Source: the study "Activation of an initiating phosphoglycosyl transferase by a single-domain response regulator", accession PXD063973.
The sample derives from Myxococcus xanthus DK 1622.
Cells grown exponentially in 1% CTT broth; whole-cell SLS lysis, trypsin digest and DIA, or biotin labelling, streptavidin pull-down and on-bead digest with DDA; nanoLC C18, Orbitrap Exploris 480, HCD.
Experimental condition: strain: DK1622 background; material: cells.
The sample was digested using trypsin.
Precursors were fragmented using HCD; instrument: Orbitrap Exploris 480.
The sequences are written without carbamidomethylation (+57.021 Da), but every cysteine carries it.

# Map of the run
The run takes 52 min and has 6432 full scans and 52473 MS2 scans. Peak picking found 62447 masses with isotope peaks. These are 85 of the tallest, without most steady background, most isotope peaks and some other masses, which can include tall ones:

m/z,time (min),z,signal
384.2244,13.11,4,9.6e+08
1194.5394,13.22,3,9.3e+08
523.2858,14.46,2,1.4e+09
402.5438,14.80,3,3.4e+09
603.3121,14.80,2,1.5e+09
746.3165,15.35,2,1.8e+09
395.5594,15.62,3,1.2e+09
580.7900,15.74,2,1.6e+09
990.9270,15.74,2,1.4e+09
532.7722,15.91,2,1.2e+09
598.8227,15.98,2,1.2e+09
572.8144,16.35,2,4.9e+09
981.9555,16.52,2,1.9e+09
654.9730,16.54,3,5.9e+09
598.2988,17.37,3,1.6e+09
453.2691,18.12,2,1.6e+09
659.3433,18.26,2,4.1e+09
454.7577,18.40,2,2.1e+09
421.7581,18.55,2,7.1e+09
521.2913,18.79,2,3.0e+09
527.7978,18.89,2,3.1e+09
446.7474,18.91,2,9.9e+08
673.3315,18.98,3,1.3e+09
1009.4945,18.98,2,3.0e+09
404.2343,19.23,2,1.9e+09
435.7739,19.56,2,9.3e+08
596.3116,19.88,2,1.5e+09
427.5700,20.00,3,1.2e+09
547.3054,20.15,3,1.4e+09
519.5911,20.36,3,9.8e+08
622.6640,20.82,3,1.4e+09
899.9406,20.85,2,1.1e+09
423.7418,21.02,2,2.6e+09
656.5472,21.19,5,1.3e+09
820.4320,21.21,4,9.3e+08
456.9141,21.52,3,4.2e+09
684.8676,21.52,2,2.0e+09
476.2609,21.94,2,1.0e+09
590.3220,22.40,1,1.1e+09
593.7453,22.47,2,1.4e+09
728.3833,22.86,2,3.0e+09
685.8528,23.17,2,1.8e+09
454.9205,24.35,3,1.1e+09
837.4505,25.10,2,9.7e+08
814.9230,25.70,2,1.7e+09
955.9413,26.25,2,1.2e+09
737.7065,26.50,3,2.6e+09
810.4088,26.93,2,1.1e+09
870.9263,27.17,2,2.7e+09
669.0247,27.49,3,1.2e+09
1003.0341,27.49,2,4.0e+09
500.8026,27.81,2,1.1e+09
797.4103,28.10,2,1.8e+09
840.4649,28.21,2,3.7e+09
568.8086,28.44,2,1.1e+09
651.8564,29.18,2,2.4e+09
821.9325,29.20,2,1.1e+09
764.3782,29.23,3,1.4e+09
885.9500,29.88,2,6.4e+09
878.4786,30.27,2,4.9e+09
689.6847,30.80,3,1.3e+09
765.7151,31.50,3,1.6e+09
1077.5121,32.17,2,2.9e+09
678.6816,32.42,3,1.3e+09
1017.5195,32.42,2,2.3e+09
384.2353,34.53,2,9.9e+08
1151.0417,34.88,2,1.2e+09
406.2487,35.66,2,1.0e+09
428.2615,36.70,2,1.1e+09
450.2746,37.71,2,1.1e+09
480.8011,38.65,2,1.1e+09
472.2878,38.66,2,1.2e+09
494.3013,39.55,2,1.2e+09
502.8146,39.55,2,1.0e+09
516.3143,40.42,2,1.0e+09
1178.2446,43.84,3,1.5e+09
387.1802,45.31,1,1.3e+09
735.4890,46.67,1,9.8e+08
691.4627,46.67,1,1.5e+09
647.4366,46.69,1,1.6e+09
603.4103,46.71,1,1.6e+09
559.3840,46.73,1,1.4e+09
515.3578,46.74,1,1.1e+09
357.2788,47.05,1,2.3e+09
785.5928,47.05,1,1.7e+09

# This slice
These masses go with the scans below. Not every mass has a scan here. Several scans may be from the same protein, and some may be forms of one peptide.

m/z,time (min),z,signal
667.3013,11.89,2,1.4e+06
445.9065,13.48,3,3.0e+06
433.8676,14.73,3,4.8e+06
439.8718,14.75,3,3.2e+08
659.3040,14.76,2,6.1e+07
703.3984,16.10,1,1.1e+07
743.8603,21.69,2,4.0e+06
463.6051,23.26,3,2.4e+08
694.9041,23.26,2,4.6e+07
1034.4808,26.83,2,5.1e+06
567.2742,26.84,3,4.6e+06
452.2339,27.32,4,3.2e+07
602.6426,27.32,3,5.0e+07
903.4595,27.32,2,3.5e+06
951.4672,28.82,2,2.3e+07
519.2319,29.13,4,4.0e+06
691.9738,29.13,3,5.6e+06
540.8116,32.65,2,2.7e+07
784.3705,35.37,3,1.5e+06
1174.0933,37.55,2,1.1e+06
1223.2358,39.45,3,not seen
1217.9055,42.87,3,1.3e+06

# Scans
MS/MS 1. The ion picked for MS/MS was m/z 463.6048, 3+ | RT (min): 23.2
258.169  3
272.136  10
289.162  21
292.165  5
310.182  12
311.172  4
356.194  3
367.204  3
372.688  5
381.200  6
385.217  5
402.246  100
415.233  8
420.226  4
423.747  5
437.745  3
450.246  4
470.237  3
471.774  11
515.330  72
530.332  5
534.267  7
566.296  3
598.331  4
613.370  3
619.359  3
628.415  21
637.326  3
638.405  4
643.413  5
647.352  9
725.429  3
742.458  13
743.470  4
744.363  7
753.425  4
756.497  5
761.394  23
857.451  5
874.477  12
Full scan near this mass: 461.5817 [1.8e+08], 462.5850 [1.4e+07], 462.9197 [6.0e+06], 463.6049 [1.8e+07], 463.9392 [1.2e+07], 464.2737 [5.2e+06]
Peak annotations: 289.162 (y(2)), 402.246 (y(3)), 515.330 (y(4)), 258.169 (y(4)(2+)), 628.415 (y(5)), 742.458 (y(6)), 613.370 (y(11)(2+)), 292.165 (b(2)), 420.226 (b(3)), 534.267 (b(5)), 647.352 (b(6)), 761.394 (b(7)), 381.200 (b(7)(2+)), 874.477 (b(8)), 437.745 (b(8)(2+)), 272.136 (y(2)-NH3), 385.217 (y(3)-NH3), 725.429 (y(6)-NH3), 744.363 (b(7)-NH3), 372.688 (b(7)-NH3(2+)), 857.451 (b(8)-NH3), 619.359 (a(6)), 356.194 (int. QGGI)
Leading candidate: YKQGGINLLINR (prob. 99%)

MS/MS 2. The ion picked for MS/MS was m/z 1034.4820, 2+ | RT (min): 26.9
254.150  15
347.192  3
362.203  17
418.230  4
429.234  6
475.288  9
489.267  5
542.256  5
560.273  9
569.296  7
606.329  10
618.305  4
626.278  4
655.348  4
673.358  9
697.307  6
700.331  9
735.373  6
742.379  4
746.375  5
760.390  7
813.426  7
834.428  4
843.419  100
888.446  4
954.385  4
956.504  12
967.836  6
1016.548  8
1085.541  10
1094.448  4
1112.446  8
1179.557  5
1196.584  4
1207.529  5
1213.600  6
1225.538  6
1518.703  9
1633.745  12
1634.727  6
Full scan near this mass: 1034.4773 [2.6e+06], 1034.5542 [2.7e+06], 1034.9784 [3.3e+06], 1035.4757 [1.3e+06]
Peak annotations: 347.192 (y(3)), 418.230 (y(4)), 489.267 (y(5)), 618.305 (y(6)), 746.375 (y(8)), 843.419 (y(9)), 956.504 (y(10)), 1085.541 (y(11)), 1213.600 (y(12)), 1518.703 (y(14)), 1633.745 (y(15)), 1112.446 (b(9)), 1225.538 (b(10)), 1196.584 (y(12)-NH3), 254.150 (b(3)-H2O), 1094.448 (b(9)-H2O), 1207.529 (b(10)-H2O)
Leading candidate: GTLYDSW[+31.9898]QEIPGAEAAEAK (prob. 90%)

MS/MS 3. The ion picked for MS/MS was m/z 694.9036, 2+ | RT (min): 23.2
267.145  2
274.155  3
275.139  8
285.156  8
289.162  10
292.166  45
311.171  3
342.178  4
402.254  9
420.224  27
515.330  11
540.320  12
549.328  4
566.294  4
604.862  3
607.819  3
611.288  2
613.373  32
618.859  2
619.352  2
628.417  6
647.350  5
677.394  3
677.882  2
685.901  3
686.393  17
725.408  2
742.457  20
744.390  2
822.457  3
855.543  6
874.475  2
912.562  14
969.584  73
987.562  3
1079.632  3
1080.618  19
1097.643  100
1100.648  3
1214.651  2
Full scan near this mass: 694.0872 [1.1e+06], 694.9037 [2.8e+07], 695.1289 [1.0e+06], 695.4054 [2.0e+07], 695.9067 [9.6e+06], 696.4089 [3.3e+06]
Same neutral mass as scan 1, at another charge and at about the same time. Recurring here: that scan's b(3), b(6), b(8), y(2), y(4), y(5), y(6) and y(11)(2+).
Peak annotations: 289.162 (y(2)), 515.330 (y(4)), 628.417 (y(5)), 742.457 (y(6)), 855.543 (y(7)), 912.562 (y(8)), 969.584 (y(9)), 1097.643 (y(10)), 549.328 (y(10)(2+)), 613.373 (y(11)(2+)), 292.166 (b(2)), 420.224 (b(3)), 647.350 (b(6)), 874.475 (b(8)), 987.562 (b(9)), 1100.648 (b(10)), 1080.618 (y(10)-NH3), 604.862 (y(11)-NH3(2+)), 274.155 (b(2)-H2O), 275.139 (b(2)-NH3), 619.352 (a(6)), 685.901 (prec-H2O(2+)), 686.393 (prec-NH3(2+)), 285.156 (int. GIN), 342.178 (int. GGIN)
Leading candidate: YKQGGINLLINR (prob. 99%)

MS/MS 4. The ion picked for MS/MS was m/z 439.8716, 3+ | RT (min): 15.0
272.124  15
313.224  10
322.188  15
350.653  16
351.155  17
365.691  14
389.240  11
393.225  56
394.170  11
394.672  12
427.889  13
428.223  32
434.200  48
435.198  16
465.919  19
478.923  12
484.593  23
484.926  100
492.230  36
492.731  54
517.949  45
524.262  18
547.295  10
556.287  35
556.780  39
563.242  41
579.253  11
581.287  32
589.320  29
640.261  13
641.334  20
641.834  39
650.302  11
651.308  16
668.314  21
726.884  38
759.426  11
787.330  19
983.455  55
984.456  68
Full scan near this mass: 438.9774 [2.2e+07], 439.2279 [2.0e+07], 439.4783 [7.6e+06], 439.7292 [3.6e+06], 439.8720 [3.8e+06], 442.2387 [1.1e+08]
Peak annotations: 322.188 (y(2)), 393.225 (y(3)), 524.262 (y(4)), 581.287 (y(5)), 668.314 (y(6)), 579.253 (b(6)), 563.242 (b(12)-H2O(2+)), 434.200 (prec-NH3(3+))
Leading candidate: AEHGPSASGMAFR (prob. 99%)

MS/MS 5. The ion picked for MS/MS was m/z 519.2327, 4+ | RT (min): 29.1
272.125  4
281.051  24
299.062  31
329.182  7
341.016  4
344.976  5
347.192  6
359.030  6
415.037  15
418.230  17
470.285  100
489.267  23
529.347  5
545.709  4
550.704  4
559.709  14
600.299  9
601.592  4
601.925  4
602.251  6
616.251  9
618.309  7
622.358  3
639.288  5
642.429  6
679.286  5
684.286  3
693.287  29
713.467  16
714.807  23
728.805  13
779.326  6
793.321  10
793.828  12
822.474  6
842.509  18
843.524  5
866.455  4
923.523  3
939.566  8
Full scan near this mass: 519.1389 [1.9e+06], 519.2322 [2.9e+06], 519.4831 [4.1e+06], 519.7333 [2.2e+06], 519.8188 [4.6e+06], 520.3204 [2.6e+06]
Peak annotations: 347.192 (y(3)), 418.230 (y(4)), 489.267 (y(5)), 618.309 (y(6)), 329.182 (y(3)-H2O), 600.299 (y(6)-H2O)
Leading candidate: GTLYDSWQEIPGAEAAEAK + a calcium ion in place of two protons (+37.947 Da) (site open) (prob. 40%)

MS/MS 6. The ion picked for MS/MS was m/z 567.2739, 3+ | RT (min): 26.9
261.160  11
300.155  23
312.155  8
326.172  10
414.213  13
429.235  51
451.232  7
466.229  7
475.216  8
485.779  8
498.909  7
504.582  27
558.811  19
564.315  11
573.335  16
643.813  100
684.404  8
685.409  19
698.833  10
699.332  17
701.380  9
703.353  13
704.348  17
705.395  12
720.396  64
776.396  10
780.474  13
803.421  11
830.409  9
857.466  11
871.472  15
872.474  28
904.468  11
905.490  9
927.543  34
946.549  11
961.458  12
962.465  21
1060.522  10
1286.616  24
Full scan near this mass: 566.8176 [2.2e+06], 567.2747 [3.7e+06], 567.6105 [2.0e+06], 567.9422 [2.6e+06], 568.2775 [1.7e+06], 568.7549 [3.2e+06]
Peak annotations: 451.232 (y(3)), 564.315 (y(4)), 701.380 (y(5)), 830.409 (y(6)), 961.458 (y(7)), 1060.522 (y(8)), 1286.616 (y(10)), 643.813 (y(10)(2+)), 504.582 (y(12)(3+)), 698.833 (b(12)(2+)), 699.332 (y(11)-NH3(2+)), 326.172 (int. PEV)
Leading candidate: TSPQPEVMEHLFER (prob. 99%)

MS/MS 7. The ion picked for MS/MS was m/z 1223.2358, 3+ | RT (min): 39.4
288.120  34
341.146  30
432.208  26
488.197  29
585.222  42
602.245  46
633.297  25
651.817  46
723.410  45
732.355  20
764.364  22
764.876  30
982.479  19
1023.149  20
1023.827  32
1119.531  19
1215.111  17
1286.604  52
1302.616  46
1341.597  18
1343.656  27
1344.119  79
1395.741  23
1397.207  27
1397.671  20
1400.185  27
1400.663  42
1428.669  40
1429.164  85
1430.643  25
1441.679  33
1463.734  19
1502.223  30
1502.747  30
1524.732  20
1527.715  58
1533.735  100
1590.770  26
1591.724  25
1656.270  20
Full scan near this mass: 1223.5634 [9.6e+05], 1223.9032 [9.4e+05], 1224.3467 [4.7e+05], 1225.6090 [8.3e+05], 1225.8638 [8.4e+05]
Peak annotations: 1302.616 (y(10)), 651.817 (y(10)(2+)), 1527.715 (y(12)), 764.364 (y(12)(2+)), 1119.531 (y(18)(2+)), 1428.669 (y(24)(2+)), 1533.735 (y(26)(2+)), 1590.770 (y(27)(2+)), 288.120 (b(3)), 488.197 (b(5)), 602.245 (b(6)), 982.479 (b(10)), 1430.643 (b(14)), 1463.734 (y(12)-CH4SO), 1524.732 (y(26)-H2O(2+)), 341.146 (b(4)-H2O), 585.222 (b(6)-NH3), 1429.164 (y(24)(2+) isotope)
Leading candidate: ADTAENPLGLN[+0.9840]GFEFVEFTSPQPEVM[+15.9949]EHLFER (prob. 55%)

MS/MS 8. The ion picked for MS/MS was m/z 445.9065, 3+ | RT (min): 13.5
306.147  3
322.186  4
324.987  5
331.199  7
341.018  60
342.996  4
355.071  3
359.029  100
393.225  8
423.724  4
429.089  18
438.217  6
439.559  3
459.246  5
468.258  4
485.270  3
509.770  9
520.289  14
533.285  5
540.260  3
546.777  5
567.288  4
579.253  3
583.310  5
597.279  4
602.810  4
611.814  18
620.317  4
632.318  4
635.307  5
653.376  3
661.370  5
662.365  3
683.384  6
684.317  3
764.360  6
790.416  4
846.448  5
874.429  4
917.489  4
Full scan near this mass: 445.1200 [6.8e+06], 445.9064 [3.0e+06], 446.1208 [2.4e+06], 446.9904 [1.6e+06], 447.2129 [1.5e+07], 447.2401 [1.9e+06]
Peak annotations: 331.199 (y(3)), 468.258 (y(4)), 683.384 (y(6)), 846.448 (y(7)), 423.724 (y(7)(2+)), 917.489 (y(8)), 459.246 (y(8)(2+)), 509.770 (y(9)(2+)), 583.310 (y(10)(2+)), 611.814 (y(11)(2+)), 602.810 (y(11)-H2O(2+)), 306.147 (int. GFT)
Leading candidate: LGFTAYSKHPSK (prob. 99%)
Another precursor seems to contribute: AEHGPSASGM[+15.9949]AFR (3+, m/z 445.20): 322.186 (y(2)), 393.225 (y(3)), 540.260 (y(4)), 579.253 (b(6)), 597.279 (y(5)), 684.317 (y(6))

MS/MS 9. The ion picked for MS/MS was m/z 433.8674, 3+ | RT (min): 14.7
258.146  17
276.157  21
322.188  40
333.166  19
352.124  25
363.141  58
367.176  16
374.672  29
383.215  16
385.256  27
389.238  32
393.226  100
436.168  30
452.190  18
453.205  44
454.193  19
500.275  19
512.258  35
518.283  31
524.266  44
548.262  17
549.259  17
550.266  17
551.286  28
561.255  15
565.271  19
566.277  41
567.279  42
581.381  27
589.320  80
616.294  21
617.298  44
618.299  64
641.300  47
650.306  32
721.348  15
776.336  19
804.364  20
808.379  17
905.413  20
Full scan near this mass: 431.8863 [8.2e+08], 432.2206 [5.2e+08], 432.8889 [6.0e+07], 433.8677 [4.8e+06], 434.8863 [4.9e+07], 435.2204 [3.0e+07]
Compared with scan 4, the neutral mass is about 18.01 Da lighter. Recurring here: that scan's y(2), y(3) and y(4). Moved by the same mass: scan 4's y(6) to 650.306.
Peak annotations: 322.188 (y(2)), 393.226 (y(3)), 524.266 (y(4)), 650.306 (y(6)), 721.348 (y(7)), 808.379 (y(8)), 550.266 (y(11)(2+)), 367.176 (y(11)(3+)), 776.336 (b(9)), 454.193 (b(10)(2+))
Leading candidate: AEHGPSAS[-18.0106]GMAFR (prob. 85%)

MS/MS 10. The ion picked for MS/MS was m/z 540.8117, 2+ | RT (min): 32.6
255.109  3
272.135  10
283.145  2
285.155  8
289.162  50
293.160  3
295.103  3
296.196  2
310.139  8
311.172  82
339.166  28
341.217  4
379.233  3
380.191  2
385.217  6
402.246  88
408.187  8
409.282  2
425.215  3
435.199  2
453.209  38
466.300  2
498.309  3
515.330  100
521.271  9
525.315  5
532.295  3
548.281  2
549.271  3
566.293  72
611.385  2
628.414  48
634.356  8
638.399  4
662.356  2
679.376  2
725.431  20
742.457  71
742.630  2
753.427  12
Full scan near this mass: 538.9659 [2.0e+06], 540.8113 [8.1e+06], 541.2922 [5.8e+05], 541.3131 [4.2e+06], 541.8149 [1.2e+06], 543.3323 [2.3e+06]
Relative to scan 1, the neutral mass is about 308.18 Da lighter. Shared peaks include that scan's y(2), y(3), y(4), y(5) and y(6). Shifted by that mass: scan 1's b(6) to 339.166 (b(4) here), b(7) to 453.209 (b(5) here), b(8) to 566.293 (b(6) here).
Peak annotations: 289.162 (y(2)), 402.246 (y(3)), 515.330 (y(4)), 628.414 (y(5)), 742.457 (y(6)), 339.166 (b(4)), 453.209 (b(5)), 566.293 (b(6)), 679.376 (b(7)), 272.135 (y(2)-NH3), 385.217 (y(3)-NH3), 498.309 (y(4)-NH3), 611.385 (y(5)-NH3), 725.431 (y(6)-NH3), 435.199 (b(5)-H2O), 548.281 (b(6)-H2O), 549.271 (b(6)-NH3), 662.356 (b(7)-NH3), 311.172 (a(4)), 425.215 (a(5)), 532.295 (prec-NH3(2+)), 285.155 (int. GIN), 341.217 (int. INL)
Leading candidate: [-17.0265]-QGGINLLINR (prob. 99%)

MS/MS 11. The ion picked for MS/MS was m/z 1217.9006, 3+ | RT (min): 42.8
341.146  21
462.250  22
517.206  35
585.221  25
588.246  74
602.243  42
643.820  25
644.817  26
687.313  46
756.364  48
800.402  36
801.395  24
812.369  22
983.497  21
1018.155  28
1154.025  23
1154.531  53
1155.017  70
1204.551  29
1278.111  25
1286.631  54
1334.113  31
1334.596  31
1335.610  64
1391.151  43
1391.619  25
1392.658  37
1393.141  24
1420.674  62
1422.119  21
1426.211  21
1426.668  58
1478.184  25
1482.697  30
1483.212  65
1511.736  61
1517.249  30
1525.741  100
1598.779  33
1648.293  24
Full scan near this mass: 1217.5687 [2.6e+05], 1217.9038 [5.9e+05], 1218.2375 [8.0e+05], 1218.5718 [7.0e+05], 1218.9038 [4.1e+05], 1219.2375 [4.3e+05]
Peak annotations: 1286.631 (y(10)), 643.820 (y(10)(2+)), 1511.736 (y(12)), 756.364 (y(12)(2+)), 1598.779 (y(13)), 1278.111 (y(21)(2+)), 1335.610 (y(22)(2+)), 1420.674 (y(24)(2+)), 1525.741 (y(26)(2+)), 602.243 (b(6)), 812.369 (b(8)), 1154.531 (b(12)), 1517.249 (y(26)-NH3(2+)), 341.146 (b(4)-H2O), 585.221 (b(6)-NH3)
Leading candidate: ADTAENPLGLN[+0.9840]GFEFVEFTSPQPEVMEHLFER (prob. 85%)

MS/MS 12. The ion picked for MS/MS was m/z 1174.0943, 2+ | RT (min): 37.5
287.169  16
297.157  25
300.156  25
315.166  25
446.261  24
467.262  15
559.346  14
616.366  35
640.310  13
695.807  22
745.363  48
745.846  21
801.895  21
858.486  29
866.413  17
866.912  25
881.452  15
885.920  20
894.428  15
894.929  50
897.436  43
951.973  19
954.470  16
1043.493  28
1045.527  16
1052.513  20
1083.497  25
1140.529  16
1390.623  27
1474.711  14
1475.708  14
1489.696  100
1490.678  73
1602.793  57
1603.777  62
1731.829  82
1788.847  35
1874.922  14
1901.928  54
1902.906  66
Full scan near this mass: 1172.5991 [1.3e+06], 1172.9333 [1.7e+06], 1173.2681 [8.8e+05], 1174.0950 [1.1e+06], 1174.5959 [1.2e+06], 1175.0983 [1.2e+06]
Peak annotations: 446.261 (y(5)), 559.346 (y(6)), 616.366 (y(7)), 858.486 (y(9)), 1045.527 (y(21)(2+)), 640.310 (b(6)), 897.436 (b(9)), 954.470 (b(10)), 1083.497 (b(11)), 1140.529 (b(12)), 1390.623 (b(14)), 695.807 (b(14)(2+)), 1489.696 (b(15)), 745.363 (b(15)(2+)), 1602.793 (b(16)), 801.895 (b(16)(2+)), 1731.829 (b(17)), 866.413 (b(17)(2+)), 1788.847 (b(18)), 894.929 (b(18)(2+)), 1901.928 (b(19)), 885.920 (b(18)-H2O(2+)), 1043.493 (b(22)-NH3(2+)), 300.156 (int. LGE), 315.166 (int. GSLG), 866.912 (b(17)(2+) isotope)
Leading candidate: AADPERGSLGEGSYVLEGIGGSLL (prob. 99%)

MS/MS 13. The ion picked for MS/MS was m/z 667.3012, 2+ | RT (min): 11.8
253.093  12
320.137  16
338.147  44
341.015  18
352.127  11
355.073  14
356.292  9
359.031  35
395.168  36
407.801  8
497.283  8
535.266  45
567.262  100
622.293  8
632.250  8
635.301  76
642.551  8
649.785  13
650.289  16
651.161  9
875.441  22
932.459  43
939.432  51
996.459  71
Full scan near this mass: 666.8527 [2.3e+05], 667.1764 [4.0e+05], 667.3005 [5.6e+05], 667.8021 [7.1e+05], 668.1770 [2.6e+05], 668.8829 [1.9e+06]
Peak annotations: 939.432 (y(9)), 996.459 (y(10)), 567.262 (y(11)(2+)), 338.147 (b(3)), 395.168 (b(4)), 650.289 (b(7)), 875.441 (y(9)-CH4SO), 932.459 (y(10)-CH4SO), 535.266 (y(11)-CH4SO(2+)), 320.137 (b(3)-H2O), 622.293 (a(7)), 635.301 (prec-CH4SO(2+))
Leading candidate: AEHGPSASGM[+15.9949]AFR (prob. 90%)

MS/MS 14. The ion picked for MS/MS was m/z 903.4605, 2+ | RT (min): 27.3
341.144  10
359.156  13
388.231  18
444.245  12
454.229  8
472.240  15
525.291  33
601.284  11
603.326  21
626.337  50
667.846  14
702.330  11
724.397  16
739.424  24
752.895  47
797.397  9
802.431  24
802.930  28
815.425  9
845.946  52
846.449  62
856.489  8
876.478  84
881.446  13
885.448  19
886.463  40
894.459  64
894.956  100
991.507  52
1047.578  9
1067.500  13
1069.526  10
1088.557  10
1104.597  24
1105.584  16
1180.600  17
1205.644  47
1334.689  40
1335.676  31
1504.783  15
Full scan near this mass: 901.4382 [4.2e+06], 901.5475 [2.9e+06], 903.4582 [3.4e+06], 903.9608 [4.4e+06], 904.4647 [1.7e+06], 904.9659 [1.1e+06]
Peak annotations: 388.231 (y(3)), 525.291 (y(4)), 626.337 (y(5)), 739.424 (y(6)), 876.478 (y(7)), 991.507 (y(8)), 1104.597 (y(9)), 1205.644 (y(10)), 603.326 (y(10)(2+)), 1334.689 (y(11)), 667.846 (y(11)(2+)), 724.397 (y(12)(2+)), 1504.783 (y(13)), 752.895 (y(13)(2+)), 802.431 (y(14)(2+)), 845.946 (y(15)(2+)), 359.156 (b(4)), 472.240 (b(5)), 601.284 (b(6)), 702.330 (b(7)), 815.425 (b(8)), 1067.500 (b(10)), 1180.600 (b(11)), 341.144 (b(4)-H2O), 454.229 (b(5)-H2O), 797.397 (b(8)-H2O), 444.245 (a(5)), 894.459 (prec-H2O(2+)), 894.956 (prec-NH3(2+)), 802.930 (y(14)(2+) isotope), 846.449 (y(15)(2+) isotope)
Leading candidate: N[+0.9840]SVGLETLDHLTHNVR (prob. 99%)

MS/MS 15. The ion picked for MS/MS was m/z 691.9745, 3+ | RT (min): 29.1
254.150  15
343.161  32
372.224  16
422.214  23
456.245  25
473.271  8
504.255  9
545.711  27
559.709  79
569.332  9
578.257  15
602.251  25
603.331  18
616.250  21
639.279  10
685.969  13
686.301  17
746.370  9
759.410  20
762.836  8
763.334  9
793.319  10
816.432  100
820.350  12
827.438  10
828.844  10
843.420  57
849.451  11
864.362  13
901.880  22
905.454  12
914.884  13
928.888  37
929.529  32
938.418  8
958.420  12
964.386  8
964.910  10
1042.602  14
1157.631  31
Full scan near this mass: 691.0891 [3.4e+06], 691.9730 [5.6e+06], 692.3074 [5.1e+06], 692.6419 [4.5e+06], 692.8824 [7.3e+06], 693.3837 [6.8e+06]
Peak annotations: 746.370 (y(8)), 843.420 (y(9)), 422.214 (y(9)(2+)), 762.836 (y(14)(2+)), 820.350 (y(15)(2+)), 901.880 (y(16)(2+)), 958.420 (y(17)(2+)), 639.279 (y(17)(3+)), 254.150 (b(3)-H2O), 685.969 (prec-H2O(3+)), 686.301 (prec-NH3(3+)), 343.161 (int. AEAA), 763.334 (y(14)(2+) isotope)
Leading candidate: GTLYDSWQEIPGAEAAEAK, carrying a calcium ion in place of two protons (+37.947 Da) at an undetermined site (prob. 40%)

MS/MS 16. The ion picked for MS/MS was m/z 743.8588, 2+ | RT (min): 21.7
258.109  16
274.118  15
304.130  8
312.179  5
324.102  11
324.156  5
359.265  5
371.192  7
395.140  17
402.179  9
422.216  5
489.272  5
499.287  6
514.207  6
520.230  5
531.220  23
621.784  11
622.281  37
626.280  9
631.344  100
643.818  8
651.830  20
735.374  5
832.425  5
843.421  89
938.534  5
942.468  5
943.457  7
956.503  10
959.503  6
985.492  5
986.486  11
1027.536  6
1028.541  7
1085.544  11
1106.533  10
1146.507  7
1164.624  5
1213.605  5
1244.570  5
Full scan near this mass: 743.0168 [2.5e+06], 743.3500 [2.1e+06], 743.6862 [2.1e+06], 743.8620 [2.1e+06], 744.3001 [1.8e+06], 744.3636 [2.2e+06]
Relative to scan 2, this peptide measures about 581.25 Da lighter. The peaks in common include scan 2's y(9), y(10), y(11) and y(12).
Peak annotations: 843.421 (y(9)), 422.216 (y(9)(2+)), 956.503 (y(10)), 1085.544 (y(11)), 1213.605 (y(12)), 274.118 (b(2)), 402.179 (b(3)), 531.220 (b(4)), 258.109 (int. GAE), 371.192 (int. QEI)
Leading candidate: SWQEIPGAEAAEAK (prob. 85%)

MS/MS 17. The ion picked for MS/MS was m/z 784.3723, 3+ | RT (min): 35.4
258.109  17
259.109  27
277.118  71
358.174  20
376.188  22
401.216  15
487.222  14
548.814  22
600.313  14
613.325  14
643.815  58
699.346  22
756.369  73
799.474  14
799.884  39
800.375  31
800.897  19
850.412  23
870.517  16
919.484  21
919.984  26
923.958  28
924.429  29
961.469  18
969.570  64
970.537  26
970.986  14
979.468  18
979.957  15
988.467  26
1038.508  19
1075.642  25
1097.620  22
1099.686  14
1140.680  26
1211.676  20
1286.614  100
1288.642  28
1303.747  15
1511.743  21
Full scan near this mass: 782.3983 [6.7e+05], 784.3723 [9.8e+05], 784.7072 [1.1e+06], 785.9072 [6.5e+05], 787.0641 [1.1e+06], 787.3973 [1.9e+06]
Against scan 6, the neutral mass is about 651.30 Da heavier. The peaks in common include scan 6's y(7), y(10) and y(10)(2+).
Peak annotations: 961.469 (y(7)), 1286.614 (y(10)), 643.815 (y(10)(2+)), 1511.743 (y(12)), 756.369 (y(12)(2+)), 799.884 (y(13)(2+)), 850.412 (y(14)(2+)), 923.958 (y(15)(2+)), 988.467 (y(16)(2+)), 277.118 (b(2)), 376.188 (b(3)), 979.468 (y(16)-H2O(2+)), 979.957 (y(16)-NH3(2+)), 259.109 (b(2)-H2O), 358.174 (b(3)-H2O), 487.222 (b(4)-H2O)
Leading candidate: EFVEFTSPQPEVMEHLFER (prob. 90%)

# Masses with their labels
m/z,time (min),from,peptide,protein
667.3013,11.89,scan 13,AEHGPSASGM[+15.9949]AFR,hppD
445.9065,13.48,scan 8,LGFTAYSKHPSK,hppD
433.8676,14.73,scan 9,AEHGPSAS[-18.0106]GMAFR,hppD
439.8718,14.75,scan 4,AEHGPSASGMAFR,hppD
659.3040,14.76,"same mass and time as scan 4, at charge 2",AEHGPSASGMAFR,hppD
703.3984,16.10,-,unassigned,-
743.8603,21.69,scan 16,SWQEIPGAEAAEAK,hppD
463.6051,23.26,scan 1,YKQGGINLLINR,hppD
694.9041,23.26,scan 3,YKQGGINLLINR,hppD
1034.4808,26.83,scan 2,GTLYDSW[+31.9898]QEIPGAEAAEAK,hppD
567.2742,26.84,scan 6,TSPQPEVMEHLFER,hppD
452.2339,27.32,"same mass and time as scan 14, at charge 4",N[+0.9840]SVGLETLDHLTHNVR,hppD
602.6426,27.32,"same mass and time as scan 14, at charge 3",N[+0.9840]SVGLETLDHLTHNVR,hppD
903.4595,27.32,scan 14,N[+0.9840]SVGLETLDHLTHNVR,hppD
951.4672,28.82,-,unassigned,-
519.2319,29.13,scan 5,GTLYDSWQEIPGAEAAEAK with a calcium ion in place of two protons (+37.947 Da); the site is not settled (only a guess),"hppD, if the peptide is right"
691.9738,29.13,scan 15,"GTLYDSWQEIPGAEAAEAK plus a calcium ion in place of two protons (+37.947 Da), site not determined (only a guess)","hppD, if the peptide is right"
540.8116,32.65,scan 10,[-17.0265]-QGGINLLINR,hppD
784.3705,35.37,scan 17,EFVEFTSPQPEVMEHLFER,hppD
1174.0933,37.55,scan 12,AADPERGSLGEGSYVLEGIGGSLL,hppD
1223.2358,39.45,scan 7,ADTAENPLGLN[+0.9840]GFEFVEFTSPQPEVM[+15.9949]EHLFER (uncertain),"hppD, if the peptide is right"
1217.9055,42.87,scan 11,ADTAENPLGLN[+0.9840]GFEFVEFTSPQPEVMEHLFER,hppD

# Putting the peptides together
- Scans 1, 2, 3, 4, 6, 8, 9, 10, 11, 12, 13, 14, 16 and 17: 11 peptides of 4-hydroxyphenylpyruvate dioxygenase (hppD, Q1D8M0). These scans cover residues 2-45, 50-61, 72-84, 102-125 and 135-169 of its 354 residues. Scans 5, 7 and 15 may belong here too.